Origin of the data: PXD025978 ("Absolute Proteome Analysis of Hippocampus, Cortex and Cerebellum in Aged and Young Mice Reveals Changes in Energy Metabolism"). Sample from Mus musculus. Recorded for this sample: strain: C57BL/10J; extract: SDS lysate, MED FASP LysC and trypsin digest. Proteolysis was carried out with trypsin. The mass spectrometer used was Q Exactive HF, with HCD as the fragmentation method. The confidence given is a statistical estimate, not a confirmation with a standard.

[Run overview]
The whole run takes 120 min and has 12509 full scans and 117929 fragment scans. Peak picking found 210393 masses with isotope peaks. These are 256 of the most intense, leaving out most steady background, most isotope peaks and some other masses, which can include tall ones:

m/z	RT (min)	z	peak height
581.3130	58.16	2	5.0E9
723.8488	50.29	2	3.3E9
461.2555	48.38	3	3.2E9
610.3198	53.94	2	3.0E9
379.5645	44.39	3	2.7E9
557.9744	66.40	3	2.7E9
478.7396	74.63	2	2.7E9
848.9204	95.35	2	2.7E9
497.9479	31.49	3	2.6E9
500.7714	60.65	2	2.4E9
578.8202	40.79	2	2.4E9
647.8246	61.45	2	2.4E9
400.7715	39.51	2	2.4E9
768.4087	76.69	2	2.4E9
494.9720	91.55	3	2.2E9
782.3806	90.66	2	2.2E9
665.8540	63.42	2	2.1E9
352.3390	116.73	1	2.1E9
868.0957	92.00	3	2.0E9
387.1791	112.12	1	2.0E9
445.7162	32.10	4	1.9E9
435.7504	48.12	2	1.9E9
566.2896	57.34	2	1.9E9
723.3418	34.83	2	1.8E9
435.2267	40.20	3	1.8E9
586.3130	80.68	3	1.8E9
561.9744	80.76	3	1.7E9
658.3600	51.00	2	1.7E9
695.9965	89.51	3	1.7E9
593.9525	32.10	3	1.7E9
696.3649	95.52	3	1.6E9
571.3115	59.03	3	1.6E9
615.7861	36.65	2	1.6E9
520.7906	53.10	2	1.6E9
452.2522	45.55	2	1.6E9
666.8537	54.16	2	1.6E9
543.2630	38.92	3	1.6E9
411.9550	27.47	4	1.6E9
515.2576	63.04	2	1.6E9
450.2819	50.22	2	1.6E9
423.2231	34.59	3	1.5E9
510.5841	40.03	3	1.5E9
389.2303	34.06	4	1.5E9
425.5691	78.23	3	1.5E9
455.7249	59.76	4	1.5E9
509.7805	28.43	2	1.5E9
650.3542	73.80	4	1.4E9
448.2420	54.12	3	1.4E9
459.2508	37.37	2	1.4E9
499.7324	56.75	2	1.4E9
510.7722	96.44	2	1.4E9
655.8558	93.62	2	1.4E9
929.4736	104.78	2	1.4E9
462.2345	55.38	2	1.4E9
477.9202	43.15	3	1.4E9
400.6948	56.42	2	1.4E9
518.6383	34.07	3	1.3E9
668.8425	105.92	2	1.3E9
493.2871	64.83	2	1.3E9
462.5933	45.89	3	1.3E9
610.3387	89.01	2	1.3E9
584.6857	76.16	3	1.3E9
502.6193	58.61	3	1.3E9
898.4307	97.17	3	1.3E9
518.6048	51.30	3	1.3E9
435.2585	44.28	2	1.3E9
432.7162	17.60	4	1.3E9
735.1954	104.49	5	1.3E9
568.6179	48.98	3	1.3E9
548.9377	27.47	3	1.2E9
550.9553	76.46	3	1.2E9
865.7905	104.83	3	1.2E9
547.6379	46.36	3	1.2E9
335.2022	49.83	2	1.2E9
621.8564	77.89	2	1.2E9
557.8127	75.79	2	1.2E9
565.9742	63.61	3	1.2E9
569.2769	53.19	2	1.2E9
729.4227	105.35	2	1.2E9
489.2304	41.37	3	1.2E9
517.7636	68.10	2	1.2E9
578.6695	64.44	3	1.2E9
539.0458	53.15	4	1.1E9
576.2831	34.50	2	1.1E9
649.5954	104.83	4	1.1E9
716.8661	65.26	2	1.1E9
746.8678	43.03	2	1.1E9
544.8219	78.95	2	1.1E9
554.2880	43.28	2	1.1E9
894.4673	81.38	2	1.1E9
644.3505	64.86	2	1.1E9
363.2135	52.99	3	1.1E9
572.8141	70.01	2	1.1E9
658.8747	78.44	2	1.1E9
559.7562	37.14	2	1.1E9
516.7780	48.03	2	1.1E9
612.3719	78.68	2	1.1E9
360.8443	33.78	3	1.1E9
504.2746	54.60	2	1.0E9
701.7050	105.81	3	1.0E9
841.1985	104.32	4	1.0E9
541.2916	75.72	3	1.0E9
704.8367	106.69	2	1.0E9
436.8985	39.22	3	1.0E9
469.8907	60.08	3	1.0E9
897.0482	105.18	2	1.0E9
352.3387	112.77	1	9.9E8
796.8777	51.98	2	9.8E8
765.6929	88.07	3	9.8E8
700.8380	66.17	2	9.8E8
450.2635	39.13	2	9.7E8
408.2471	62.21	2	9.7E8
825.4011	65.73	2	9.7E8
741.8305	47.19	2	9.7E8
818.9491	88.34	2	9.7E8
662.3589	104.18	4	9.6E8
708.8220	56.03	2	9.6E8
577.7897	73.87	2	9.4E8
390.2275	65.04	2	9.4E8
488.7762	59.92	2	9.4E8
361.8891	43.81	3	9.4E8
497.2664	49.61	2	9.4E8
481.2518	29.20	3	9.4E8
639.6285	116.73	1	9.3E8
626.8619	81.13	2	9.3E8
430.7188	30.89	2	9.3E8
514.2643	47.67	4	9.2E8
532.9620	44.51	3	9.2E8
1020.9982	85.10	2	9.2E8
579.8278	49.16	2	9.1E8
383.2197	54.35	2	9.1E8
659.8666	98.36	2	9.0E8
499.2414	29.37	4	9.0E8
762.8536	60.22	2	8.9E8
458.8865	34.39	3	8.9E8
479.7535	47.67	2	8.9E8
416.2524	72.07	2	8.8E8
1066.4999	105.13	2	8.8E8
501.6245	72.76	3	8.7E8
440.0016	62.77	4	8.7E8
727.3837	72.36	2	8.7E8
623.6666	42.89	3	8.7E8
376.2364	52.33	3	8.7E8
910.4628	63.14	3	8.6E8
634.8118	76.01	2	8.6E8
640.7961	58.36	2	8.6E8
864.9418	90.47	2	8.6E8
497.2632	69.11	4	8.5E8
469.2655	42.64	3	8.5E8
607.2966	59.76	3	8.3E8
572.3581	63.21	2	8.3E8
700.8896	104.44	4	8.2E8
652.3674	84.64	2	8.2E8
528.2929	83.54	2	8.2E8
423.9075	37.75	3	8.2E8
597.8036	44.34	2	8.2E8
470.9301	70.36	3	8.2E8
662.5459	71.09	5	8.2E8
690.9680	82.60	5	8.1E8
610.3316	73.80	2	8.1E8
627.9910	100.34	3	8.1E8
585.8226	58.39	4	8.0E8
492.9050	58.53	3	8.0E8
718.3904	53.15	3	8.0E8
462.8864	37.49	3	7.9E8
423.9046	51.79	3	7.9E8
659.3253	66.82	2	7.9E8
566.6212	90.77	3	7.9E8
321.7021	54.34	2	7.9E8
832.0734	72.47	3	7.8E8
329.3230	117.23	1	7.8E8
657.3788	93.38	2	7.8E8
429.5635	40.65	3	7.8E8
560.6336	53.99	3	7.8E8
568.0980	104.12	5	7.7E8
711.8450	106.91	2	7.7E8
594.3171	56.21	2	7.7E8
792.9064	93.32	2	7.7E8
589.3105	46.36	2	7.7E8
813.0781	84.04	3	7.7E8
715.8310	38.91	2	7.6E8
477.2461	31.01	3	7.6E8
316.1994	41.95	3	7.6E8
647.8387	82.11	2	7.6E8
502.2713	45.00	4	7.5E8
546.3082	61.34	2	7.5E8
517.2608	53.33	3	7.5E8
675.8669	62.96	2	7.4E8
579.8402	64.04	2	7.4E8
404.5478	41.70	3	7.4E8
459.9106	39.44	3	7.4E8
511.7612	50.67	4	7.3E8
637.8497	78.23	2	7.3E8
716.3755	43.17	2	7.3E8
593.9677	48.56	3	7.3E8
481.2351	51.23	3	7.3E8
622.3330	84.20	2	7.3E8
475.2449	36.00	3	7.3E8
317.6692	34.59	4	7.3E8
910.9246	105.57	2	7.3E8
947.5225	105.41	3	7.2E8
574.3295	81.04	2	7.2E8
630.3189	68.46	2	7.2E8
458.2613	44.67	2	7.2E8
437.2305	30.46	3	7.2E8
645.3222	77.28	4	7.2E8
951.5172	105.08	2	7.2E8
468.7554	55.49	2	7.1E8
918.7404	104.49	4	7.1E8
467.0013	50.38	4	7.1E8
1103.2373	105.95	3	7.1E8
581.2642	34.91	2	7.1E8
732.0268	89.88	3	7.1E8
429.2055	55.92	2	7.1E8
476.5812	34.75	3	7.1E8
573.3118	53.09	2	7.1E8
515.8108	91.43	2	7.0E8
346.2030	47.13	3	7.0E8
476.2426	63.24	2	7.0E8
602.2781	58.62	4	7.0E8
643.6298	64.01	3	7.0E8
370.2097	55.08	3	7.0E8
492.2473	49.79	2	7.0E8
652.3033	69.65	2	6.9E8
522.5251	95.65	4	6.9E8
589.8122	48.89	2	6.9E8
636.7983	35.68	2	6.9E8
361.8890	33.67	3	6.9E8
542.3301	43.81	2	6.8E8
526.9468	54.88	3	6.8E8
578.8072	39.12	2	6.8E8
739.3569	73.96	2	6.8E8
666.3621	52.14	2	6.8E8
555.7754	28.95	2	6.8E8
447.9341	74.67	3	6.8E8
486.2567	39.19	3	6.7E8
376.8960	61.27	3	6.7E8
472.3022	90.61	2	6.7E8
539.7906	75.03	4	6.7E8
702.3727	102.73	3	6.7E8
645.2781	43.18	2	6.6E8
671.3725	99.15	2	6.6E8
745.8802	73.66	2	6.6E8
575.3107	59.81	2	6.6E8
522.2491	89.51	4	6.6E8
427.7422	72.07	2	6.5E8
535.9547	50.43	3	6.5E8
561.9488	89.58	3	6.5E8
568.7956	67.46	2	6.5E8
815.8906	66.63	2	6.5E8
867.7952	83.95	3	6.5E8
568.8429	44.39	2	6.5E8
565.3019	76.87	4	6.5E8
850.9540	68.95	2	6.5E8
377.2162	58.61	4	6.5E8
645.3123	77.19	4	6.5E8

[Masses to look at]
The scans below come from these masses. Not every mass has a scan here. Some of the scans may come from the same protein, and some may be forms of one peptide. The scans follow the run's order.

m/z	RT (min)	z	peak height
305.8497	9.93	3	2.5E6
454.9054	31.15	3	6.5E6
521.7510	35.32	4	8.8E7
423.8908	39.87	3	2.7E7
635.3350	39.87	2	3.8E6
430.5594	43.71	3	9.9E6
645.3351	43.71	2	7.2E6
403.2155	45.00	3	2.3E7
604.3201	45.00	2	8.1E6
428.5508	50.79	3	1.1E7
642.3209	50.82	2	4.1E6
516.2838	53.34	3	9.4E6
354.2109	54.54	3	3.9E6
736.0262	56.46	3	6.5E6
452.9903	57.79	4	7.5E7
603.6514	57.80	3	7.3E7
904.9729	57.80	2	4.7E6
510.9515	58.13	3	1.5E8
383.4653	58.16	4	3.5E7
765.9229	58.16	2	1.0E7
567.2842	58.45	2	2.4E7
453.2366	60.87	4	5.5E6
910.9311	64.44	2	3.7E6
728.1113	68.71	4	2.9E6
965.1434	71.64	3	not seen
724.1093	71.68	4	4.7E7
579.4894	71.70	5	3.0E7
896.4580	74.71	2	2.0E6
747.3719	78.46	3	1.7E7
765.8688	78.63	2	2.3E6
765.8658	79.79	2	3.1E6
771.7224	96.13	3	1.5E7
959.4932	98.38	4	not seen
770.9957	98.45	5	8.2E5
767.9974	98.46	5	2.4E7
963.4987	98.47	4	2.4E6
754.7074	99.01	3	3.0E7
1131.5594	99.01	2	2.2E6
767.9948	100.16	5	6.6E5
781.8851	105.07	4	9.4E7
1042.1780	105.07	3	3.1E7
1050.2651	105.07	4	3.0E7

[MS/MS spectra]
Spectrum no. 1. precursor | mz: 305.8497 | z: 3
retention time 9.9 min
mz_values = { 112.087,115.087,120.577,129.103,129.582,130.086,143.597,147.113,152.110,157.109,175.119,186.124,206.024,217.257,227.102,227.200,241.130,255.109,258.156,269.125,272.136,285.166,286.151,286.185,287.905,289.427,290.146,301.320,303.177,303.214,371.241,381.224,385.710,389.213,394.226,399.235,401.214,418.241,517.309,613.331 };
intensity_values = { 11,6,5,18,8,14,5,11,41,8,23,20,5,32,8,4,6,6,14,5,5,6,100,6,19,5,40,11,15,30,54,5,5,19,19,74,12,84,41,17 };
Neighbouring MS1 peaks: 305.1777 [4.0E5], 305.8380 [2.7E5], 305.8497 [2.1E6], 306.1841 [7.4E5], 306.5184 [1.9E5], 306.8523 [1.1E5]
Marked peaks: 147.113 (y1+), 303.214 (y2+), 152.110 (y2++), 418.241 (y3+), 517.309 (y4+), 286.151 (b2+), 399.235 (b3+), 613.331 (b5+), 129.103 (y1-H2O+), 130.086 (y1-NH3+), 286.185 (y2-NH3+), 143.597 (y2-NH3++), 401.214 (y3-NH3+), 269.125 (b2-NH3+), 381.224 (b3-H2O+), 258.156 (a2+), 371.241 (a3+), 272.136 (internal-DR), 112.087 (Imm-R-NH3)
Top candidate: RELVDRK, fair, 75%; alternatively REIVDRK, speculative, 25%
These differ only by I and L, which have the same mass.

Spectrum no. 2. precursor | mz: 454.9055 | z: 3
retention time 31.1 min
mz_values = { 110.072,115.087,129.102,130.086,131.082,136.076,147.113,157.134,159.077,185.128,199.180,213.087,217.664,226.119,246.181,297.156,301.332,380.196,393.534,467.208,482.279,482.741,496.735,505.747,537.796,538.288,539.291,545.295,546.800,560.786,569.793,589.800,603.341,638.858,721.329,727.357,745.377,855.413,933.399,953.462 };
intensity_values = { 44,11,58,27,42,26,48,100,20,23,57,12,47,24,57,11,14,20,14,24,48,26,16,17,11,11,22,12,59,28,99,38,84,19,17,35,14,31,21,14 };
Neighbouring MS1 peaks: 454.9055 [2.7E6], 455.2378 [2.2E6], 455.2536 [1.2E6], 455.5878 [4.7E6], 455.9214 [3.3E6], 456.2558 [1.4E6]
Marked peaks: 147.113 (y1+), 246.181 (y2+), 545.295 (y5+), 745.377 (y7+), 953.462 (y9+), 589.800 (y11++), 393.534 (y11+++), 185.128 (b2+), 129.102 (y1-H2O+), 130.086 (y1-NH3+), 727.357 (y7-H2O+), 157.134 (a2+), 297.156 (internal-PQA), 110.072 (Imm-H)
Top candidate: ALPQAHAESPDVK, firm, 99%

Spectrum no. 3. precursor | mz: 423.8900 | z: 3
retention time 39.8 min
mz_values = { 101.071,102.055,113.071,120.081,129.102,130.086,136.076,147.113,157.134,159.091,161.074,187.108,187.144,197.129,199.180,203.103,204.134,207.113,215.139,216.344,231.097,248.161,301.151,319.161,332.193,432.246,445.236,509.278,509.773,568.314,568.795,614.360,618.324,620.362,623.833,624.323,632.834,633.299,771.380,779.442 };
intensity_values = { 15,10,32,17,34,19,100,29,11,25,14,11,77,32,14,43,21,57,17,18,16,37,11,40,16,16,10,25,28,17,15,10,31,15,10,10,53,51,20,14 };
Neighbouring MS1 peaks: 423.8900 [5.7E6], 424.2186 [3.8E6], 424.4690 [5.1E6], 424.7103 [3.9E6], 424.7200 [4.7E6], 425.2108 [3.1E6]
Marked peaks: 147.113 (y1+), 248.161 (y2+), 779.442 (y6+), 129.102 (y1-H2O+), 130.086 (y1-NH3+), 614.360 (y5-H2O+), 509.278 (y8-H2O++), 509.773 (y8-NH3++), 445.236 (b7-H2O++), 207.113 (a2+), 101.071 (Imm-Q), 120.081 (Imm-F), 136.076 (Imm-Y)
Top candidate: AYQQFLRDTK, tentative, 60%

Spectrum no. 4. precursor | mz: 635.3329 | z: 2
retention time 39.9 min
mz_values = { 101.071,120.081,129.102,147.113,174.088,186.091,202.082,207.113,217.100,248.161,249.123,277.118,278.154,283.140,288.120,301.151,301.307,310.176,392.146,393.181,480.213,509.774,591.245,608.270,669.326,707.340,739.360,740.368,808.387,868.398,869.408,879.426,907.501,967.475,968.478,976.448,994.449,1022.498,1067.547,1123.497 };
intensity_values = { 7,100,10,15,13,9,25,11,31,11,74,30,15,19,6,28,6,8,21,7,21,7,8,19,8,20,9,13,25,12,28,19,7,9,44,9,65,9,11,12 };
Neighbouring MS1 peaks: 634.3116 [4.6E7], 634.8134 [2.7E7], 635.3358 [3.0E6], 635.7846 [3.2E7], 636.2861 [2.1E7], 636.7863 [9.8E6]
Marked peaks: 147.113 (y1+), 248.161 (y2+), 907.501 (y7+), 1022.498 (b8+), 129.102 (y1-H2O+), 509.774 (y8-NH3++), 217.100 (b2-H2O+), 207.113 (a2+), 101.071 (Imm-Q), 120.081 (Imm-F)
Top candidate: AYQQFLRDTK, tentative, 40%

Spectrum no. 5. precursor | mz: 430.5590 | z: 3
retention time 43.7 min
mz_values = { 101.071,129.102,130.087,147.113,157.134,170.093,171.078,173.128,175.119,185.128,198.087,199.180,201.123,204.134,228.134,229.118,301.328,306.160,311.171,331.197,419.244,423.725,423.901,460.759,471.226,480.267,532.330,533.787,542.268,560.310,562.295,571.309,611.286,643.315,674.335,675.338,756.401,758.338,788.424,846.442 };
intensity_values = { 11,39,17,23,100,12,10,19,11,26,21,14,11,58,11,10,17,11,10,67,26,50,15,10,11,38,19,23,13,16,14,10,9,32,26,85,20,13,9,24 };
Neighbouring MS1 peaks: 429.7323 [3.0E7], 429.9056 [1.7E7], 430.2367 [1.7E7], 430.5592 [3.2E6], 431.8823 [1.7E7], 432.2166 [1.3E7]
Marked peaks: 175.119 (y1+), 306.160 (y2+), 419.244 (y3+), 532.330 (y4+), 471.226 (b4+), 542.268 (b5+), 758.338 (b7+), 611.286 (b6-H2O+)
Top candidate: NREAASELLMR, good, 90%

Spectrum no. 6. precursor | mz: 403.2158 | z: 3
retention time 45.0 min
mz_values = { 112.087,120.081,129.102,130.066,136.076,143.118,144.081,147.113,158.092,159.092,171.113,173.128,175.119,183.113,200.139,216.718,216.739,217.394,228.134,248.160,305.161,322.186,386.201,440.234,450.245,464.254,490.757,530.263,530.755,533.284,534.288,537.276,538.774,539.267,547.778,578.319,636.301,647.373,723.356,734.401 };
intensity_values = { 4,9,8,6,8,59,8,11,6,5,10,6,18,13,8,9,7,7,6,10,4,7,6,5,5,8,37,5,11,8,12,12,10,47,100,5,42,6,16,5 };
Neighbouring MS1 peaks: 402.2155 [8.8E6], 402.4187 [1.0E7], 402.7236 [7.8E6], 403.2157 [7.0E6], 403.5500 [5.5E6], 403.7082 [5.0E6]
Marked peaks: 175.119 (y1+), 322.186 (y2+), 450.245 (y3+), 537.276 (y4+), 723.356 (y5+), 440.234 (y6++), 490.757 (y7++), 547.778 (y8++), 228.134 (b2+), 158.092 (y1-NH3+), 305.161 (y2-NH3+), 538.774 (y8-H2O++), 539.267 (y8-NH3++), 200.139 (a2+), 112.087 (Imm-R-NH3), 120.081 (Imm-F), 159.092 (Imm-W)
Top candidate: LNTRWSQFR, firm, 99%

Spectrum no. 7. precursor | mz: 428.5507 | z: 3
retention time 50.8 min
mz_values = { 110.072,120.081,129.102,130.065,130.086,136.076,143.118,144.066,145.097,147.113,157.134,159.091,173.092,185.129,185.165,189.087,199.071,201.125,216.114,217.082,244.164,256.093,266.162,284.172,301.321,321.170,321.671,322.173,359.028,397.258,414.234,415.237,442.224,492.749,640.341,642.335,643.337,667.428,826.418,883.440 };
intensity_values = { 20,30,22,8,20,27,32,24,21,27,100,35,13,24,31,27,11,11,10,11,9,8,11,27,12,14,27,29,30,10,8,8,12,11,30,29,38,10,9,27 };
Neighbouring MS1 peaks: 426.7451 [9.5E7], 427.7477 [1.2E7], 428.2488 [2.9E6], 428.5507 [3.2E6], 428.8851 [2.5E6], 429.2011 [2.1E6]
Marked peaks: 147.113 (y1+), 284.172 (y2+), 397.258 (y3+), 640.341 (y5+), 826.418 (y6+), 883.440 (y7+), 442.224 (y7++), 492.749 (y8++), 185.129 (b2+), 129.102 (y1-H2O+), 130.086 (y1-NH3+), 266.162 (y2-H2O+), 157.134 (a2+), 189.087 (internal-DT-CO), 199.071 (internal-DT-H2O), 217.082 (internal-DT), 110.072 (Imm-H), 159.091 (Imm-W)
Top candidate: ALDTGWNELHK, firm, 99%

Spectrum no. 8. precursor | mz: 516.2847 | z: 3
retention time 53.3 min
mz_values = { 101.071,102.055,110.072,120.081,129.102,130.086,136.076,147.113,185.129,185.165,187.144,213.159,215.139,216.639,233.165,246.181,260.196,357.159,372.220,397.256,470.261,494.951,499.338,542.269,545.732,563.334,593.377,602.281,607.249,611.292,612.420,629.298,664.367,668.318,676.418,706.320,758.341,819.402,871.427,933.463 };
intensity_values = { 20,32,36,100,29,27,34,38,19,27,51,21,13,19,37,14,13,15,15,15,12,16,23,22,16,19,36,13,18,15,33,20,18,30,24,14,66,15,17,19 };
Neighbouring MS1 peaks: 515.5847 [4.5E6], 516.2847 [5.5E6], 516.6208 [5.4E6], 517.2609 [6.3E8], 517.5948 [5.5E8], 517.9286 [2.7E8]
Against scan 5, this peptide measures about 257.18 Da heavier. Shared peaks include that scan's b5+ and b7+. Shifted by that mass: that scan's y2+ to 563.334 (y4+ here), y3+ to 676.418 (y5+ here).
Marked peaks: 147.113 (y1+), 260.196 (y2+), 563.334 (y4+), 676.418 (y5+), 542.269 (b5+), 629.298 (b6+), 758.341 (b7+), 871.427 (b8+), 129.102 (y1-H2O+), 130.086 (y1-NH3+), 499.338 (y4-CH4SO+), 612.420 (y5-CH4SO+), 611.292 (b6-H2O+), 494.951 (precursor-CH4SO+++), 102.055 (Imm-E)
Top candidate: NREAASELLM(+15.99)RLK, firm, 99%

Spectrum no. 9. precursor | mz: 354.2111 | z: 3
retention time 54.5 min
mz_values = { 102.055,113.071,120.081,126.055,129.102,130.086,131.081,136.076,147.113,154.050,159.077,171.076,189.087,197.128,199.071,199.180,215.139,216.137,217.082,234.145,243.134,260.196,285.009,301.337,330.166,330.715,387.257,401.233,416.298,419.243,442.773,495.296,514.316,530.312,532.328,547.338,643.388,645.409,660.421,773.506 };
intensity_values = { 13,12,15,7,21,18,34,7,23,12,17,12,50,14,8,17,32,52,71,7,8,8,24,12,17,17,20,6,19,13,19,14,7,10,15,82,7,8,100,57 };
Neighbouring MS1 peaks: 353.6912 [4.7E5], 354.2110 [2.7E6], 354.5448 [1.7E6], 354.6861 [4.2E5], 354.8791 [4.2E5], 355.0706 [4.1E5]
Marked peaks: 147.113 (y1+), 260.196 (y2+), 416.298 (y3+), 547.338 (y4+), 660.421 (y5+), 330.715 (y5++), 773.506 (y6+), 387.257 (y6++), 495.296 (y8++), 159.077 (b2+), 129.102 (y1-H2O+), 130.086 (y1-NH3+), 530.312 (y4-NH3+), 442.773 (y7-H2O++), 131.081 (a2+), 189.087 (internal-SE-CO), 199.071 (internal-SE-H2O), 215.139 (internal-EL-CO), 217.082 (internal-SE), 243.134 (internal-EL), 330.166 (internal-SEL), 401.233 (internal-LMR), 514.316 (internal-LLMR), 102.055 (Imm-E)
Top candidate: ASELLMRLK, firm, 99%

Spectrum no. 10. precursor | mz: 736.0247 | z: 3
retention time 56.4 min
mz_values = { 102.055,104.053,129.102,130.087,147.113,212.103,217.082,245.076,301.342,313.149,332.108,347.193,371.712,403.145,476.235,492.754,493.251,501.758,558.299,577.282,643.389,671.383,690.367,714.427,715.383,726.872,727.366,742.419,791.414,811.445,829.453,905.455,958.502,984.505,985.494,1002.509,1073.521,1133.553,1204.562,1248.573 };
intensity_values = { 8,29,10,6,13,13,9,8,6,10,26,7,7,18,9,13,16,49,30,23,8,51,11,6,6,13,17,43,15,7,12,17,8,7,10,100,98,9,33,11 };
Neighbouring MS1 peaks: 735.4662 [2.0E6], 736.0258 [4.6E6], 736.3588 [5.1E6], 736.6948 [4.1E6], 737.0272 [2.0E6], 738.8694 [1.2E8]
Marked peaks: 147.113 (y1+), 347.193 (y3+), 476.235 (y4+), 577.282 (y5+), 690.367 (y6+), 791.414 (y7+), 905.455 (y8+), 1002.509 (y9+), 501.758 (y9++), 1133.553 (y10+), 1248.573 (y11+), 558.299 (b5+), 671.383 (b6+), 742.419 (b7+), 371.712 (b7++), 829.453 (b8+), 958.502 (b9+), 1073.521 (b10+), 1204.562 (b11+), 129.102 (y1-H2O+), 130.087 (y1-NH3+), 984.505 (y9-H2O+), 492.754 (y9-H2O++), 811.445 (b8-H2O+), 643.389 (a6+), 714.427 (a7+), 212.103 (internal-PN), 217.082 (internal-SE), 245.076 (internal-ED), 313.149 (internal-PNT), 332.108 (internal-SED), 403.145 (internal-ASED), 102.055 (Imm-E), 104.053 (Imm-M), 493.251 (y9-H2O++ 13C)
Top candidate: RTQTAIASEDMPNTLTEAEK, firm, 99%

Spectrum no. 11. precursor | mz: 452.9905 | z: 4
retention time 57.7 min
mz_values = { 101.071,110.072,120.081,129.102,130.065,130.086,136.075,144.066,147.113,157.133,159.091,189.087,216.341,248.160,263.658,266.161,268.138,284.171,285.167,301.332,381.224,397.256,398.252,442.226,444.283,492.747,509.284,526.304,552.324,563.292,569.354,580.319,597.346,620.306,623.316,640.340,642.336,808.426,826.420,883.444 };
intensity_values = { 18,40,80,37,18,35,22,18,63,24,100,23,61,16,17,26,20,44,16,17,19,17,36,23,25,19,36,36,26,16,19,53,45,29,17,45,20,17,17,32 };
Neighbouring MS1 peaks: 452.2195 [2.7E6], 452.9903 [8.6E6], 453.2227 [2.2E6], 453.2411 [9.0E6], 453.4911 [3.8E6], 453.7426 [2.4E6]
Compared with scan 7, the neutral mass is about 525.30 Da heavier. Recurring here: that scan's y1+, y2+, y3+, y5+, y6+, y7+, y7++ and y8++.
Marked peaks: 147.113 (y1+), 284.171 (y2+), 397.256 (y3+), 640.340 (y5+), 826.420 (y6+), 883.444 (y7+), 442.226 (y7++), 492.747 (y8++), 285.167 (b2+), 398.252 (b3+), 526.304 (b4+), 263.658 (b4++), 597.346 (b5+), 642.336 (b11++), 129.102 (y1-H2O+), 130.086 (y1-NH3+), 266.161 (y2-H2O+), 623.316 (y5-NH3+), 268.138 (b2-NH3+), 381.224 (b3-NH3+), 509.284 (b4-NH3+), 580.319 (b5-NH3+), 808.426 (b7-NH3+), 101.071 (a1+), 569.354 (a5+), 110.072 (Imm-H), 159.091 (Imm-W)
Top candidate: QRLQALDTGWNELHK, firm, 99%

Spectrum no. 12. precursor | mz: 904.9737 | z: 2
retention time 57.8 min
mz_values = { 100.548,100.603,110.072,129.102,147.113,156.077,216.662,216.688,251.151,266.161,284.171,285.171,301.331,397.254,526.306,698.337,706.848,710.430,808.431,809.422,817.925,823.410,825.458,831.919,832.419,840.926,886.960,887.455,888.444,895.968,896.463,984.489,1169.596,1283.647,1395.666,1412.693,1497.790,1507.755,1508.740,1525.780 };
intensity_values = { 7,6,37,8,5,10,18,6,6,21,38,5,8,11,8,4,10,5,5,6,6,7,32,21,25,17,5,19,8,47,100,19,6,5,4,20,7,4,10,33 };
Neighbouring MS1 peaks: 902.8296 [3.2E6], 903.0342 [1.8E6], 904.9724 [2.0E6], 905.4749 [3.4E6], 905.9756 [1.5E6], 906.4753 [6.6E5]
Same neutral mass as scan 11, in a different charge state and at about the same time. The peaks in common include that scan's b4+, y1+, y2+ and y3+.
Marked peaks: 147.113 (y1+), 284.171 (y2+), 397.254 (y3+), 984.489 (y8+), 526.306 (b4+), 710.430 (b6+), 825.458 (b7+), 1169.596 (b10+), 1283.647 (b11+), 1412.693 (b12+), 706.848 (b12++), 1525.780 (b13+), 831.919 (b14++), 129.102 (y1-H2O+), 266.161 (y2-H2O+), 808.431 (b7-NH3+), 1395.666 (b12-NH3+), 698.337 (b12-NH3++), 1507.755 (b13-H2O+), 1508.740 (b13-NH3+), 823.410 (b14-NH3++), 895.968 (precursor-H2O++), 896.463 (precursor-NH3++), 251.151 (internal-LH), 110.072 (Imm-H), 832.419 (b14++ 13C)
Top candidate: QRLQALDTGWNELHK, firm, 99%

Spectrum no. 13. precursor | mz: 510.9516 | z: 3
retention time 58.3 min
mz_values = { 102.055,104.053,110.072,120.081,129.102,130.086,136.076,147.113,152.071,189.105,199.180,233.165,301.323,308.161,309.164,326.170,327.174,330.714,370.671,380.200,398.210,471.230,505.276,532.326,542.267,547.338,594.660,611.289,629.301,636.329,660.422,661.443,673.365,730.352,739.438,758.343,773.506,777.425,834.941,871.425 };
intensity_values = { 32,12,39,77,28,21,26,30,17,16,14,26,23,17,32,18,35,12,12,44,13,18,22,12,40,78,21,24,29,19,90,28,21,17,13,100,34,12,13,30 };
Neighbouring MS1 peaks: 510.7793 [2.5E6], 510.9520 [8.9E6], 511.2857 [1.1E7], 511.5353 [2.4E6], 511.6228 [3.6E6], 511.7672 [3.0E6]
Against scan 8, the neutral mass is about 16.00 Da lighter. The peaks in common include that scan's b5+, b6+, b7+, b8+ and y1+. Moved by the same mass: scan 8's y4+ to 547.338, y5+ to 660.422.
Marked peaks: 147.113 (y1+), 547.338 (y4+), 660.422 (y5+), 330.714 (y5++), 773.506 (y6+), 471.230 (b4+), 542.267 (b5+), 629.301 (b6+), 758.343 (b7+), 871.425 (b8+), 636.329 (b11++), 129.102 (y1-H2O+), 130.086 (y1-NH3+), 611.289 (b6-H2O+), 370.671 (b7-H2O++), 730.352 (a7+), 505.276 (precursor-NH3+++), 102.055 (Imm-E), 104.053 (Imm-M)
Top candidate: NREAASELLMRLK, firm, 99%

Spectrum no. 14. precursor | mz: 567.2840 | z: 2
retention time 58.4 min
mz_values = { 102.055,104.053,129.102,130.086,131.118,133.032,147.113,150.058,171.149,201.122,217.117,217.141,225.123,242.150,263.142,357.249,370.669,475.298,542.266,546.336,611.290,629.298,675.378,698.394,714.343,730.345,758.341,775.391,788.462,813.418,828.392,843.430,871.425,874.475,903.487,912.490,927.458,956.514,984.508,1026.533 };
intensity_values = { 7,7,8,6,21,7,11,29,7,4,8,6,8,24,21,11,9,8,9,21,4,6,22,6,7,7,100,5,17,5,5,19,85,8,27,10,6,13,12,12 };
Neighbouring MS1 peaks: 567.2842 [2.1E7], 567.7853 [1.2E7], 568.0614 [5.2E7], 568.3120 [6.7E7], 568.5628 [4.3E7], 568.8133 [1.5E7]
Against scan 5, the neutral mass is about 156.10 Da lighter. Recurring here: that scan's b5+ and b7+. Shifted by that mass: that scan's y2+ to 150.058 (y1+ here), y3+ to 263.142 (y2+ here).
Marked peaks: 150.058 (y1+), 263.142 (y2+), 542.266 (b5+), 629.298 (b6+), 758.341 (b7+), 871.425 (b8+), 984.508 (b9+), 611.290 (b6-H2O+), 370.669 (b7-H2O++), 730.345 (a7+), 843.430 (a8+), 956.514 (a9+), 102.055 (Imm-E), 104.053 (Imm-M)
Top candidate: NREAASELLM, firm, 99%

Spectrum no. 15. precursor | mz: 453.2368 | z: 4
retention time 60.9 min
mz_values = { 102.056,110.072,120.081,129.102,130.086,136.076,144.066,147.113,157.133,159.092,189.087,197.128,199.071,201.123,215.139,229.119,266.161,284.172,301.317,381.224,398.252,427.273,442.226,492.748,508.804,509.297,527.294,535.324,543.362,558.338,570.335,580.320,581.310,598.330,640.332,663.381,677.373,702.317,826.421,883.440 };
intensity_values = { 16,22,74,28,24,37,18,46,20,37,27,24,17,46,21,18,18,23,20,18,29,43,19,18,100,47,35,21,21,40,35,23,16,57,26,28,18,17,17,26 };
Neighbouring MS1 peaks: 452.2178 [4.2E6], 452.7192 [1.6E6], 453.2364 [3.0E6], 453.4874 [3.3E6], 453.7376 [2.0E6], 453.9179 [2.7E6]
Compared with scan 11, this peptide measures about 0.99 Da heavier. Recurring here: that scan's b3+, y1+, y2+, y6+, y7+, y7++ and y8++. Moved by the same mass: that scan's b4+ to 527.294, b5+ to 598.330.
Marked peaks: 147.113 (y1+), 284.172 (y2+), 826.421 (y6+), 883.440 (y7+), 442.226 (y7++), 492.748 (y8++), 398.252 (b3+), 527.294 (b4+), 598.330 (b5+), 129.102 (y1-H2O+), 130.086 (y1-NH3+), 266.161 (y2-H2O+), 381.224 (b3-NH3+), 580.320 (b5-H2O+), 581.310 (b5-NH3+), 570.335 (a5+), 102.056 (Imm-E), 110.072 (Imm-H), 159.092 (Imm-W)
Top candidate: QRLQ(+0.98)ALDTGWNELHK, fair, 65%; alternatively Q(+0.98)RLQALDTGWNELHK, speculative, 25%
Too few site-determining ions to place the modification firmly.

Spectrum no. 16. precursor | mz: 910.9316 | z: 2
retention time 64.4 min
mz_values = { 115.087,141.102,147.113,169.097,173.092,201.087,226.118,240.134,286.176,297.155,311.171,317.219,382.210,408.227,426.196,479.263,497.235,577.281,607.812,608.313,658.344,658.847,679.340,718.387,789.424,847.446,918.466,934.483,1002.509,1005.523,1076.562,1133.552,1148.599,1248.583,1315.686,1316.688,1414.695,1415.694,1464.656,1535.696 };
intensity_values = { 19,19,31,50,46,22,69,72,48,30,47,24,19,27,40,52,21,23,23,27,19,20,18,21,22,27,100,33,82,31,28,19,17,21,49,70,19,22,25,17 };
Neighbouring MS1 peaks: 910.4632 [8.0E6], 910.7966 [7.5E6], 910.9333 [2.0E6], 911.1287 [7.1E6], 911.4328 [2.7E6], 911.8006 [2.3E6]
Relative to scan 10, this peptide measures about 385.20 Da lighter. Recurring here: that scan's y1+, y5+, y9+, y10+ and y11+. Moved by the same mass: that scan's b5+ to 173.092 (b2+ here), b6+ to 286.176 (b3+ here).
Marked peaks: 147.113 (y1+), 577.281 (y5+), 1002.509 (y9+), 1133.552 (y10+), 1248.583 (y11+), 1464.656 (y13+), 1535.696 (y14+), 173.092 (b2+), 286.176 (b3+)
Top candidate: TAIASEDMPNTLTEAEK, firm, 99%

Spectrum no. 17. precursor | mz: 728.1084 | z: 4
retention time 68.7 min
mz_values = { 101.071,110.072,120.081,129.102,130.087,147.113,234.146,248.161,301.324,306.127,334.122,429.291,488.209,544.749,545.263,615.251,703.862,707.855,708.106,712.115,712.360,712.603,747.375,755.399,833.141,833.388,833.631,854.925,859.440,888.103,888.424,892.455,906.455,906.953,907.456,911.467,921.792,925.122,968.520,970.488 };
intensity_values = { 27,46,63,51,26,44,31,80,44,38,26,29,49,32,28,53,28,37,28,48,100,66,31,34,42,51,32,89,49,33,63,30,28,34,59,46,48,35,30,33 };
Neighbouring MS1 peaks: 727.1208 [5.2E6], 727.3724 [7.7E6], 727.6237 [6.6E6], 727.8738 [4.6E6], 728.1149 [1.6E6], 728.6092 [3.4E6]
Marked peaks: 147.113 (y1+), 248.161 (y2+), 703.862 (y11++), 747.375 (y12++), 854.925 (y14++), 911.467 (y15++), 859.440 (y21+++), 334.122 (b2+), 488.209 (b7++), 544.749 (b8++), 129.102 (y1-H2O+), 130.087 (y1-NH3+), 306.127 (a2+), 101.071 (Imm-Q), 110.072 (Imm-H), 120.081 (Imm-F)
Top candidate: M(+15.99)WENRQNLLSQSHAYQQFLRDTK, good, 90%

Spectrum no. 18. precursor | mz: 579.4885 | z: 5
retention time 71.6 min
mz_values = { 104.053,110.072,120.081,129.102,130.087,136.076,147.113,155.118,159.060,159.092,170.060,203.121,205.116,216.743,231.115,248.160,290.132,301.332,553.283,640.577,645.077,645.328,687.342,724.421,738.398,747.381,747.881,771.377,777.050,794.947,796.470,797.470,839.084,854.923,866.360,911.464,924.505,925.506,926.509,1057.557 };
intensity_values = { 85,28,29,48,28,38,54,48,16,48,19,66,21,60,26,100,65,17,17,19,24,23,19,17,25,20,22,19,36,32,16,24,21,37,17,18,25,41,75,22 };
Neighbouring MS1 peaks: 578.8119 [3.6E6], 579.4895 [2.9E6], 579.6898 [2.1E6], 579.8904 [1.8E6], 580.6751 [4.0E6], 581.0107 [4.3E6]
Relative to scan 17, the neutral mass is about 16.00 Da lighter. The peaks in common include that scan's y1+, y2+, y12++, y14++ and y15++.
Marked peaks: 147.113 (y1+), 248.160 (y2+), 747.381 (y12++), 854.923 (y14++), 911.464 (y15++), 553.283 (y22^5), 129.102 (y1-H2O+), 130.087 (y1-NH3+), 290.132 (a2+), 104.053 (Imm-M), 110.072 (Imm-H), 120.081 (Imm-F), 136.076 (Imm-Y), 159.092 (Imm-W), 747.881 (y12++ 13C)
Top candidate: MWENRQNLLSQSHAYQQFLRDTK, tentative, 60%

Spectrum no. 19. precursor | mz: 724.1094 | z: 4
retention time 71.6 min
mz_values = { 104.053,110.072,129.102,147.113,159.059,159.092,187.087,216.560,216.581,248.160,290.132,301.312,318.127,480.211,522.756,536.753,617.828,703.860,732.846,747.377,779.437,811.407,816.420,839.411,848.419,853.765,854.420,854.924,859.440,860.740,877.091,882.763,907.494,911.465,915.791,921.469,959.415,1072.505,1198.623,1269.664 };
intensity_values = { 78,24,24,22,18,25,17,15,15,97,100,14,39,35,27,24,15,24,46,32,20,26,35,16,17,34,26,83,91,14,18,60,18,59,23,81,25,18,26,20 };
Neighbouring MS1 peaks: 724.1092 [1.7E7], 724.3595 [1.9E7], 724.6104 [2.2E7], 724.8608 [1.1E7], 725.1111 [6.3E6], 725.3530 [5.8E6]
Compared with scan 17, the neutral mass is about 16.00 Da lighter. Recurring here: scan 17's y1+, y2+, y11++, y12++, y14++, y15++ and y21+++. Shifted by that mass, divided by the ion's charge: that scan's b2+ to 318.127, b7++ to 480.211, b8++ to 536.753.
Marked peaks: 147.113 (y1+), 248.160 (y2+), 779.437 (y6+), 907.494 (y7+), 1198.623 (y9+), 1269.664 (y10+), 703.860 (y11++), 747.377 (y12++), 811.407 (y13++), 854.924 (y14++), 911.465 (y15++), 816.420 (y20+++), 859.440 (y21+++), 921.469 (y22+++), 318.127 (b2+), 959.415 (b7+), 480.211 (b7++), 1072.505 (b8+), 536.753 (b8++), 882.763 (b21+++), 129.102 (y1-H2O+), 290.132 (a2+), 104.053 (Imm-M), 110.072 (Imm-H), 159.092 (Imm-W)
Top candidate: MWENRQNLLSQSHAYQQFLRDTK, firm, 99%

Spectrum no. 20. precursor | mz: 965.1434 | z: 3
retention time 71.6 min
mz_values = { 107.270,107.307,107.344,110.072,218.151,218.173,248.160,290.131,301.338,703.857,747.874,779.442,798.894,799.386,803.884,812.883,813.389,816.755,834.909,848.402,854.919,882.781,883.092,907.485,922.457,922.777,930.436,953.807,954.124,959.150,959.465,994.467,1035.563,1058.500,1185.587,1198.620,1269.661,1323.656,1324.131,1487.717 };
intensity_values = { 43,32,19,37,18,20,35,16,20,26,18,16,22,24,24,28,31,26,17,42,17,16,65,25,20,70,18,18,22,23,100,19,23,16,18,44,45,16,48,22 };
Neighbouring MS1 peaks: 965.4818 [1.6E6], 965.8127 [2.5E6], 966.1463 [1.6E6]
The same neutral mass as scan 19, in a different charge state and at about the same time. The peaks in common include scan 19's y2+, y6+, y7+, y9+, y10+, y11++ and y14++.
Marked peaks: 248.160 (y2+), 779.442 (y6+), 907.485 (y7+), 1035.563 (y8+), 1198.620 (y9+), 1269.661 (y10+), 703.857 (y11++), 854.919 (y14++), 1185.587 (b9+), 1487.717 (b12+), 812.883 (b13++), 848.402 (b14++), 1323.656 (b21++), 803.884 (b13-H2O++), 290.131 (a2+), 959.150 (precursor-H2O+++), 959.465 (precursor-NH3+++), 110.072 (Imm-H), 813.389 (b13++ 13C)
Top candidate: MWENRQNLLSQSHAYQQFLRDTK, good, 90%

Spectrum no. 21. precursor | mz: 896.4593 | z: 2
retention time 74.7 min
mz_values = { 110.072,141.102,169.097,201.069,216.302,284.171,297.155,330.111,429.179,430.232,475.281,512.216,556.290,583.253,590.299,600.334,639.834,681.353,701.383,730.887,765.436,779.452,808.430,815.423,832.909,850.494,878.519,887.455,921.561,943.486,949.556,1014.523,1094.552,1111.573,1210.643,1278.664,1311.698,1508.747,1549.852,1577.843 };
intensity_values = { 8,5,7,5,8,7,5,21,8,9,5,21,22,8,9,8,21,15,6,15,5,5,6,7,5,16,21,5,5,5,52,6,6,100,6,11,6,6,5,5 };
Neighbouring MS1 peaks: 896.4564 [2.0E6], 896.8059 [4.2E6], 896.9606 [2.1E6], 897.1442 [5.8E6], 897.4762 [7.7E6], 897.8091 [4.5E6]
Compared with scan 12, this peptide measures about 17.03 Da lighter. Shared peaks include that scan's y2+. Shifted by that mass: scan 12's b7+ to 808.430, b13+ to 1508.747.
Marked peaks: 284.171 (y2+), 808.430 (b7+), 1508.747 (b13+), 887.455 (precursor-H2O++), 110.072 (Imm-H)
Top candidate: (-17.03)-QRLQALDTGWNELHK, tentative, 60%

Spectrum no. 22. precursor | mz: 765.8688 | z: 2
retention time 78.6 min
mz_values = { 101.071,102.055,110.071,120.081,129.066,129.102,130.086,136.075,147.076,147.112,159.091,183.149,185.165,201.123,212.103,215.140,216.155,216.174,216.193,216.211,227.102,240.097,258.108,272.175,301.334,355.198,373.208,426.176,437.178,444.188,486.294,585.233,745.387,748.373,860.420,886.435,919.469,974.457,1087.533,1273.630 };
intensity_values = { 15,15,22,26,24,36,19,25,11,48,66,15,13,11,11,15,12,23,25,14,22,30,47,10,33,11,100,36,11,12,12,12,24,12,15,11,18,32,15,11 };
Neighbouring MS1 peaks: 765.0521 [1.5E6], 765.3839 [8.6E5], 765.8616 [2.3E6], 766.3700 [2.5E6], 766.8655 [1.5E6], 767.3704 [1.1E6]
Marked peaks: 147.112 (y1+), 373.208 (y3+), 486.294 (y4+), 745.387 (y6+), 860.420 (y7+), 974.457 (y8+), 1087.533 (y9+), 1273.630 (y10+), 258.108 (b2+), 444.188 (b3+), 129.102 (y1-H2O+), 130.086 (y1-NH3+), 355.198 (y3-H2O+), 240.097 (b2-H2O+), 426.176 (b3-H2O+), 102.055 (a1+), 227.102 (internal-PE), 101.071 (Imm-Q), 159.091 (Imm-W)
Top candidate: EQWLNN(+0.98)MQIPEK, firm, 98%

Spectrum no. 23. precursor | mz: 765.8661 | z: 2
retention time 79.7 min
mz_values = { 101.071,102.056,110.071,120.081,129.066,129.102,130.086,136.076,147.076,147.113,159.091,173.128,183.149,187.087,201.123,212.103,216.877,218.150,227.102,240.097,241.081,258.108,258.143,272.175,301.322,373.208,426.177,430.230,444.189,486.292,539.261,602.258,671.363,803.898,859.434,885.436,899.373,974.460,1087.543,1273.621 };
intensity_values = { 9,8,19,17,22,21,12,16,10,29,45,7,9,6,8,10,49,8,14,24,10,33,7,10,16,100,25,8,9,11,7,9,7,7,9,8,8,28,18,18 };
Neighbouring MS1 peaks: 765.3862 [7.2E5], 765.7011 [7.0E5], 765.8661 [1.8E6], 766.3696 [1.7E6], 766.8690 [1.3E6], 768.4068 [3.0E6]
Same precursor as scan 22. A modification may sit on another residue here, which would move the fragments between the two sites. The peaks in common include that scan's b2+, b3+, y1+, y3+, y4+, y8+, y9+ and y10+.
Marked peaks: 147.113 (y1+), 373.208 (y3+), 486.292 (y4+), 859.434 (y7+), 974.460 (y8+), 1087.543 (y9+), 1273.621 (y10+), 258.108 (b2+), 444.189 (b3+), 129.102 (y1-H2O+), 130.086 (y1-NH3+), 258.143 (y2-H2O+), 240.097 (b2-H2O+), 241.081 (b2-NH3+), 426.177 (b3-H2O+), 539.261 (b4-H2O+), 899.373 (b7-H2O+), 102.056 (a1+), 227.102 (internal-PE), 101.071 (Imm-Q), 159.091 (Imm-W)
Top candidate: EQWLN(+0.98)NMQIPEK, good, 95%

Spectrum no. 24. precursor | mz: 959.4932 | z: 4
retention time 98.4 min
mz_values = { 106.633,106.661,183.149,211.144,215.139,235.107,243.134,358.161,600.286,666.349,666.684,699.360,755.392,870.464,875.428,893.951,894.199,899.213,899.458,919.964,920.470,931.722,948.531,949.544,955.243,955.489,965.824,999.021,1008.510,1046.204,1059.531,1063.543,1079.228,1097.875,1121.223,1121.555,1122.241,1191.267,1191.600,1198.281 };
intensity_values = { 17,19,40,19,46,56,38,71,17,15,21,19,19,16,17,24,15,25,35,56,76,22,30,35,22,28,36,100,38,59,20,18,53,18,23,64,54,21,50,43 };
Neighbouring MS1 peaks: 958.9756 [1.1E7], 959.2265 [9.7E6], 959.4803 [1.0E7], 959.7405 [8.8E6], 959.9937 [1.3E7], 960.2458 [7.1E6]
Marked peaks: 999.021 (y18++), 666.349 (y18+++), 1063.543 (y19++), 965.824 (y25+++), 1008.510 (y26+++), 1046.204 (y27+++), 1079.228 (y28+++), 1122.241 (y29+++), 1198.281 (y31+++), 243.134 (b2+), 358.161 (b3+), 600.286 (b5+), 699.360 (b6+), 755.392 (b12++), 919.964 (b15++), 215.139 (a2+), 955.243 (precursor-NH3++++), 666.684 (y18+++ 13C), 920.470 (b15++ 13C), 955.489 (precursor-NH3++++ 13C)
Top candidate: LEDLEVIQHRFESLEPEMNNQASRVAVVNQIAR, good, 90%

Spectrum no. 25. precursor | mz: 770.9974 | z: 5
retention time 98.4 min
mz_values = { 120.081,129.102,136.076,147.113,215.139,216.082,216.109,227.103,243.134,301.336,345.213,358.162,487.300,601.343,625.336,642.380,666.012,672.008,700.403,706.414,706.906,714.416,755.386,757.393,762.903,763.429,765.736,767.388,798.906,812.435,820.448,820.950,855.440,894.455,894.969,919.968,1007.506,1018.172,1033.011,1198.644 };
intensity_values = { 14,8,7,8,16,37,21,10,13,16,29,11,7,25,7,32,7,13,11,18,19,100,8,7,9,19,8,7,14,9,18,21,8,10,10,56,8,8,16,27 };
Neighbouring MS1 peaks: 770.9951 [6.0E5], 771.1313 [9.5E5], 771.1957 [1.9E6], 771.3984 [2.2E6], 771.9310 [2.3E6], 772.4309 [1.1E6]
Compared with scan 24, this peptide measures about 16.01 Da heavier. Shared peaks include that scan's b2+, b3+, b12++ and b15++.
Marked peaks: 487.300 (y4+), 601.343 (y5+), 700.403 (y6+), 642.380 (y12++), 706.414 (y13++), 763.429 (y14++), 820.448 (y15++), 243.134 (b2+), 358.162 (b3+), 812.435 (b7+), 755.386 (b12++), 798.906 (b13++), 855.440 (b14++), 919.968 (b15++), 1033.011 (b17++), 1018.172 (b26+++), 215.139 (a2+), 767.388 (precursor-H2O^5), 227.103 (internal-EP), 120.081 (Imm-F), 820.950 (y15++ 13C)
Top candidate: LEDLEVIQHRFESLEPEM(+15.99)NNQASRVAVVNQIAR, firm, 99%

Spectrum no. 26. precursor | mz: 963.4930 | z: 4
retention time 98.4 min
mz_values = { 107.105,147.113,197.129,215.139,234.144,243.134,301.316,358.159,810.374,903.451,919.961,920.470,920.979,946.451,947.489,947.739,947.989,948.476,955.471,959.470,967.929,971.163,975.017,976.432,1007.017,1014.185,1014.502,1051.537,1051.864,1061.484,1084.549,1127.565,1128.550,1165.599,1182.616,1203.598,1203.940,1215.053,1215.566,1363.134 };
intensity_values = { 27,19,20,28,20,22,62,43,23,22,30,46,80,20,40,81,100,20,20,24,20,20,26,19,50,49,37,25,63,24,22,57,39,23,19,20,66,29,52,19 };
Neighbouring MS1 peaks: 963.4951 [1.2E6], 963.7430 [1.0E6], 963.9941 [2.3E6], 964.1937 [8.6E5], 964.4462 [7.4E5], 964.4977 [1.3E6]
Same neutral mass as scan 25, at another charge and at about the same time. Shared peaks include that scan's b2+, b3+ and b15++.
Marked peaks: 1007.017 (y18++), 971.163 (y25+++), 1051.537 (y27+++), 1084.549 (y28+++), 1127.565 (y29+++), 1203.598 (y31+++), 243.134 (b2+), 358.159 (b3+), 919.961 (b15++), 975.017 (y18-CH4SO++), 959.470 (b16-H2O++), 215.139 (a2+), 947.489 (precursor-CH4SO++++), 920.470 (b15++ 13C), 920.979 (b15++ 13C2), 947.739 (precursor-CH4SO++++ 13C), 947.989 (precursor-CH4SO++++ 13C2), 1051.864 (y27+++ 13C), 1203.940 (y31+++ 13C)
Top candidate: LEDLEVIQHRFESLEPEM(+15.99)NNQASRVAVVNQIAR, tentative, 60%

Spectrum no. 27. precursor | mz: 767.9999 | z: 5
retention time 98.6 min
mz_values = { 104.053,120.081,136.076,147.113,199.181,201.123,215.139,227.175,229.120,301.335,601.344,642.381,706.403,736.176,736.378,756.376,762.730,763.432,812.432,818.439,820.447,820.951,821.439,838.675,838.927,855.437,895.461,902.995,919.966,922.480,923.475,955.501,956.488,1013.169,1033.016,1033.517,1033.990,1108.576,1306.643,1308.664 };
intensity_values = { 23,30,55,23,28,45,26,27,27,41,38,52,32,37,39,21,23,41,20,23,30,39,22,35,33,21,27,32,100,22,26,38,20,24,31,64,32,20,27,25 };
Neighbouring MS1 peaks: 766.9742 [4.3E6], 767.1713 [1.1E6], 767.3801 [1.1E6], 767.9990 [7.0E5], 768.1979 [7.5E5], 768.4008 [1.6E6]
Marked peaks: 601.344 (y5+), 642.381 (y12++), 706.403 (y13++), 763.432 (y14++), 820.447 (y15++), 812.432 (b7+), 855.437 (b14++), 919.966 (b15++), 1033.016 (b17++), 922.480 (b8-H2O+), 923.475 (b8-NH3+), 215.139 (a2+), 104.053 (Imm-M), 120.081 (Imm-F), 820.951 (y15++ 13C), 1033.517 (b17++ 13C)
Top candidate: LEDLEVIQHRFESLEPEMNNQASRVAVVNQIAR via the M+1 peak, good, 85%

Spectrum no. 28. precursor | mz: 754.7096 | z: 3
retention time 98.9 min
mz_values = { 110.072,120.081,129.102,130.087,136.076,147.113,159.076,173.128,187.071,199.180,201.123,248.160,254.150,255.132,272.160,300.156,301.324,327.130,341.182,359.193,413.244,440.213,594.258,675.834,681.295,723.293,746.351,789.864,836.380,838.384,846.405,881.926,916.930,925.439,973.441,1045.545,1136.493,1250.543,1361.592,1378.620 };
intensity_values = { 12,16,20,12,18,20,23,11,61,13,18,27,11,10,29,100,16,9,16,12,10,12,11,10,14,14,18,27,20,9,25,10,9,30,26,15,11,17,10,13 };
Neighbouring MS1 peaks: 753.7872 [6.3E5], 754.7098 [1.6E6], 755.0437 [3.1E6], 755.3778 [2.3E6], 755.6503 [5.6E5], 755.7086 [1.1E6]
Marked peaks: 147.113 (y1+), 248.160 (y2+), 594.258 (y5+), 723.293 (y6+), 836.380 (y7+), 973.441 (y8+), 1136.493 (y9+), 1250.543 (y10+), 1378.620 (y11+), 746.351 (y12++), 789.864 (y13++), 846.405 (y14++), 881.926 (y15++), 925.439 (y16++), 187.071 (b2+), 300.156 (b3+), 413.244 (b4+), 129.102 (y1-H2O+), 130.087 (y1-NH3+), 359.193 (y3-H2O+), 1361.592 (y11-NH3+), 681.295 (y11-NH3++), 916.930 (y16-NH3++), 159.076 (a2+), 272.160 (a3+), 173.128 (internal-LS-CO), 201.123 (internal-LS), 110.072 (Imm-H), 136.076 (Imm-Y)
Top candidate: DALLSALSIQNYHLECNETK, firm, 99%

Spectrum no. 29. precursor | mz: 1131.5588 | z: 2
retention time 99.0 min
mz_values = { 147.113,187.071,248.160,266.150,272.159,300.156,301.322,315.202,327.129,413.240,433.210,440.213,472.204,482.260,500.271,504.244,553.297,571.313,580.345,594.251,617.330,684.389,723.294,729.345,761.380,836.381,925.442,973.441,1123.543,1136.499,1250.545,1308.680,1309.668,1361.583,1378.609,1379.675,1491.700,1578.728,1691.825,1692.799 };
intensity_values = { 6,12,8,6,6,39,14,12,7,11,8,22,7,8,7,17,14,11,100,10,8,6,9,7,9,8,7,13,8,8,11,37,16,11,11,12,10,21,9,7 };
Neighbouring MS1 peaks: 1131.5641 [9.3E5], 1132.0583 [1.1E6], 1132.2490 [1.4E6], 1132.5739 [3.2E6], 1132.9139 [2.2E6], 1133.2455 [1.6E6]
Same neutral mass as scan 28, at another charge and at about the same time. Recurring here: scan 28's y5+, y6+, y7+, y8+, y9+, y10+, y11+ and y16++.
Marked peaks: 147.113 (y1+), 248.160 (y2+), 594.251 (y5+), 723.294 (y6+), 836.381 (y7+), 973.441 (y8+), 1136.499 (y9+), 1250.545 (y10+), 1378.609 (y11+), 1491.700 (y12+), 1578.728 (y13+), 1691.825 (y14+), 925.442 (y16++), 187.071 (b2+), 300.156 (b3+), 413.240 (b4+), 500.271 (b5+), 571.313 (b6+), 684.389 (b7+), 1361.583 (y11-NH3+), 482.260 (b5-H2O+), 553.297 (b6-H2O+), 272.159 (a3+)
Top candidate: DALLSALSIQNYHLECNETK, firm, 99%

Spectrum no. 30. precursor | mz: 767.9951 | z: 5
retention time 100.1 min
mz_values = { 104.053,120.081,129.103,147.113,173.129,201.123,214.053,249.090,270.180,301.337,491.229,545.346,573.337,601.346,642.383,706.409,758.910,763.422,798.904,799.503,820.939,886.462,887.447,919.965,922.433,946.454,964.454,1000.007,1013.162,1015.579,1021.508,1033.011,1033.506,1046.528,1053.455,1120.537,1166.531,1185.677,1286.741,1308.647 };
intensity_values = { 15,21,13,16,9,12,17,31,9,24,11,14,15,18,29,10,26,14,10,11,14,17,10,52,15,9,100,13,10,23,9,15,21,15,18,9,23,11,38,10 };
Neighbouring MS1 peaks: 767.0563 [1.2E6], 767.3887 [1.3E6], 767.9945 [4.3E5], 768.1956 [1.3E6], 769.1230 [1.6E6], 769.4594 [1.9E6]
Against scan 25, the neutral mass is about 15.01 Da lighter. Recurring here: scan 25's b13++, b15++, b17++, y5+, y12++, y13++ and y14++. Moved by the same mass, divided by the ion's charge: that scan's b26+++ to 1013.162.
Marked peaks: 601.346 (y5+), 642.383 (y12++), 706.409 (y13++), 763.422 (y14++), 820.939 (y15++), 886.462 (y16++), 1046.528 (y27+++), 798.904 (b13++), 919.965 (b15++), 1033.011 (b17++), 1013.162 (b26+++), 270.180 (internal-VAV), 104.053 (Imm-M), 120.081 (Imm-F), 1033.506 (b17++ 13C)
Top candidate: LEDLEVIQHRFESLEPEMN(+0.98)NQASRVAVVNQIAR, fair, 65%; alternatively LEDLEVIQHRFESLEPEMNN(+0.98)QASRVAVVNQIAR, speculative, 25%
Too few site-determining ions to place the modification firmly.

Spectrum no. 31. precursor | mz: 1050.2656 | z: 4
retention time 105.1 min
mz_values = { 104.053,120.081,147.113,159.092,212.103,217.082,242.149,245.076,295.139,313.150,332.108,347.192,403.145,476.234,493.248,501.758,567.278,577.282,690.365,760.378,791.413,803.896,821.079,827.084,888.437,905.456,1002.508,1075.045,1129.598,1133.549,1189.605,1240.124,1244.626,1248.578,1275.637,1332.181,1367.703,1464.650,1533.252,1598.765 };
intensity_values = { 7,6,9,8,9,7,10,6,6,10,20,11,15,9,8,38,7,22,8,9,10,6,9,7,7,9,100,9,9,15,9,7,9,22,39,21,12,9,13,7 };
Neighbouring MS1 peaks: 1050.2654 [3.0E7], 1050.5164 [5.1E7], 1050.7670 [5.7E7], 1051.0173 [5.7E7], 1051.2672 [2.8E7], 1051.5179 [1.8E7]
Against scan 10, this peptide measures about 1991.98 Da heavier. Shared peaks include scan 10's y5+, y6+, y7+, y8+, y9+, y9++, y10+ and y11+. Shifted by that mass, divided by the ion's charge: scan 10's b7++ to 1367.703 (b23++ here).
Marked peaks: 147.113 (y1+), 347.192 (y3+), 476.234 (y4+), 577.282 (y5+), 690.365 (y6+), 791.413 (y7+), 905.456 (y8+), 1002.508 (y9+), 501.758 (y9++), 1133.549 (y10+), 567.278 (y10++), 1248.578 (y11+), 1464.650 (y13+), 242.149 (b2+), 1129.598 (b9+), 1244.626 (b10+), 760.378 (b12++), 803.896 (b13++), 1075.045 (b17++), 1189.605 (b19++), 1240.124 (b20++), 827.084 (b20+++), 1275.637 (b21++), 1332.181 (b22++), 1367.703 (b23++), 1533.252 (b26++), 1598.765 (b27++), 888.437 (y8-NH3+), 493.248 (y9-NH3++), 212.103 (internal-PN), 217.082 (internal-SE), 245.076 (internal-ED), 295.139 (internal-PNT-H2O), 313.150 (internal-PNT), 332.108 (internal-SED), 403.145 (internal-ASED), 104.053 (Imm-M), 120.081 (Imm-F), 159.092 (Imm-W)
Top candidate: LQQFLRDLDDFQSWLSRTQTAIASEDMPNTLTEAEK, firm, 99%

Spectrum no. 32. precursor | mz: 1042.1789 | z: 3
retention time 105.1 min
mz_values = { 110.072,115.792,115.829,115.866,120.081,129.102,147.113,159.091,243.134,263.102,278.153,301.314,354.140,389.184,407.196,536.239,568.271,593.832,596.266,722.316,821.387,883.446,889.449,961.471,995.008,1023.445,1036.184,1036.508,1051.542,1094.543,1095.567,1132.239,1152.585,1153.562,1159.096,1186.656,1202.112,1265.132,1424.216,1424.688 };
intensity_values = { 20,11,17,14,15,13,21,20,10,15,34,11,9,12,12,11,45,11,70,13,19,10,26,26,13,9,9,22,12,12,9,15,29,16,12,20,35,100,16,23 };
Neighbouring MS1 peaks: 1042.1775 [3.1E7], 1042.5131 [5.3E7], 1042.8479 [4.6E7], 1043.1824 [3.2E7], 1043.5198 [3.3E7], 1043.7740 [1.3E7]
Marked peaks: 147.113 (y1+), 278.153 (y2+), 407.196 (y3+), 536.239 (y4+), 722.316 (y5+), 821.387 (y6+), 1023.445 (y8+), 1159.096 (y20++), 1265.132 (y22++), 961.471 (y25+++), 243.134 (b2+), 596.266 (b5+), 995.008 (b18++), 1051.542 (b19++), 1152.585 (b21++), 1202.112 (b22++), 129.102 (y1-H2O+), 389.184 (y3-H2O+), 568.271 (a5+), 1036.184 (precursor-H2O+++), 1036.508 (precursor-NH3+++), 354.140 (internal-SEH), 110.072 (Imm-H), 159.091 (Imm-W)
Top candidate: LESEHPDQAQAILSRLAEISDVWEEMK, good, 90%

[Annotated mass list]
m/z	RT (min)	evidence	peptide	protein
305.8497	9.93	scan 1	RELVDRK (I or L uncertain)	Sptbn1 (or a close relative)
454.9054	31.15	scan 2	ALPQAHAESPDVK	Sptbn1
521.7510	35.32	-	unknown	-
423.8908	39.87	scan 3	AYQQFLRDTK (uncertain)	Sptbn1, if the peptide is right
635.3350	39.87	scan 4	AYQQFLRDTK (only a guess)	Sptbn1, if the peptide is right
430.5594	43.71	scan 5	NREAASELLMR	Sptbn1
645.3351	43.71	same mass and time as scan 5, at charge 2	NREAASELLMR	Sptbn1
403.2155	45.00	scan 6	LNTRWSQFR	Sptbn1
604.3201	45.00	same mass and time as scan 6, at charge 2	LNTRWSQFR	Sptbn1
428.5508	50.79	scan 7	ALDTGWNELHK	Sptbn1
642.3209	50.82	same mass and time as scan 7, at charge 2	ALDTGWNELHK	Sptbn1
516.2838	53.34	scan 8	NREAASELLM(+15.99)RLK	Sptbn1
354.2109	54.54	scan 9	ASELLMRLK	Sptbn1
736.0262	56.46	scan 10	RTQTAIASEDMPNTLTEAEK	Sptbn1
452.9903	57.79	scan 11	QRLQALDTGWNELHK	Sptbn1
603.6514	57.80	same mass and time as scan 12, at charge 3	QRLQALDTGWNELHK	Sptbn1
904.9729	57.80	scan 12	QRLQALDTGWNELHK	Sptbn1
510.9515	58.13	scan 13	NREAASELLMRLK	Sptbn1
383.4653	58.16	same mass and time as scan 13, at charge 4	NREAASELLMRLK	Sptbn1
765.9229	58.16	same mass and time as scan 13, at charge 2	NREAASELLMRLK	Sptbn1
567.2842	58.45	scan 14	NREAASELLM	Sptbn1
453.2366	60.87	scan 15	QRLQ(+0.98)ALDTGWNELHK (site uncertain)	Sptbn1
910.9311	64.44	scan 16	TAIASEDMPNTLTEAEK	Sptbn1
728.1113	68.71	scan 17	M(+15.99)WENRQNLLSQSHAYQQFLRDTK	Sptbn1
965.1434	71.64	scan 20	MWENRQNLLSQSHAYQQFLRDTK	Sptbn1
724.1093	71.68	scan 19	MWENRQNLLSQSHAYQQFLRDTK	Sptbn1
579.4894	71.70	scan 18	MWENRQNLLSQSHAYQQFLRDTK (uncertain)	Sptbn1, if the peptide is right
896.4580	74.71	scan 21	(-17.03)-QRLQALDTGWNELHK (uncertain)	Sptbn1, if the peptide is right
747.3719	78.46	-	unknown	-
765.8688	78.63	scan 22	EQWLNN(+0.98)MQIPEK	Sptbn1
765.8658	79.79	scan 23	EQWLN(+0.98)NMQIPEK	Sptbn1
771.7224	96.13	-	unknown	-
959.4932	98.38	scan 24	LEDLEVIQHRFESLEPEMNNQASRVAVVNQIAR	Sptbn1
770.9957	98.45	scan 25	LEDLEVIQHRFESLEPEM(+15.99)NNQASRVAVVNQIAR	Sptbn1
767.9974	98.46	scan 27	LEDLEVIQHRFESLEPEMNNQASRVAVVNQIAR via the M+1 peak	Sptbn1
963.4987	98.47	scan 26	LEDLEVIQHRFESLEPEM(+15.99)NNQASRVAVVNQIAR (uncertain)	Sptbn1, if the peptide is right
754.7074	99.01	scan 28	DALLSALSIQNYHLECNETK	Sptbn1
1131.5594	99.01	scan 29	DALLSALSIQNYHLECNETK	Sptbn1
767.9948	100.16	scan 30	LEDLEVIQHRFESLEPEMN(+0.98)NQASRVAVVNQIAR (site uncertain)	Sptbn1
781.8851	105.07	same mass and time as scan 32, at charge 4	LESEHPDQAQAILSRLAEISDVWEEMK	Sptbn1
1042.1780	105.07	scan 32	LESEHPDQAQAILSRLAEISDVWEEMK	Sptbn1
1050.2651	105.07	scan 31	LQQFLRDLDDFQSWLSRTQTAIASEDMPNTLTEAEK	Sptbn1

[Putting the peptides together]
- Scans 1, 2, 5, 6, 7, 8, 9, 10, 11, 12, 13, 14, 15, 16, 17, 19, 20, 22, 23, 24, 25, 27, 28, 29, 30, 31 and 32: 17 peptides of Spectrin beta chain, non-erythrocytic 1 (Sptbn1, Q62261). These scans cover residues 809-821, 869-913, 933-947, 949-968, 1022-1048, 1064-1099, 1142-1179 and 1260-1272 of its 2363 residues. 1 of the peptides could also come from a close relative. Scans 3, 4, 18, 21 and 26 may belong here too.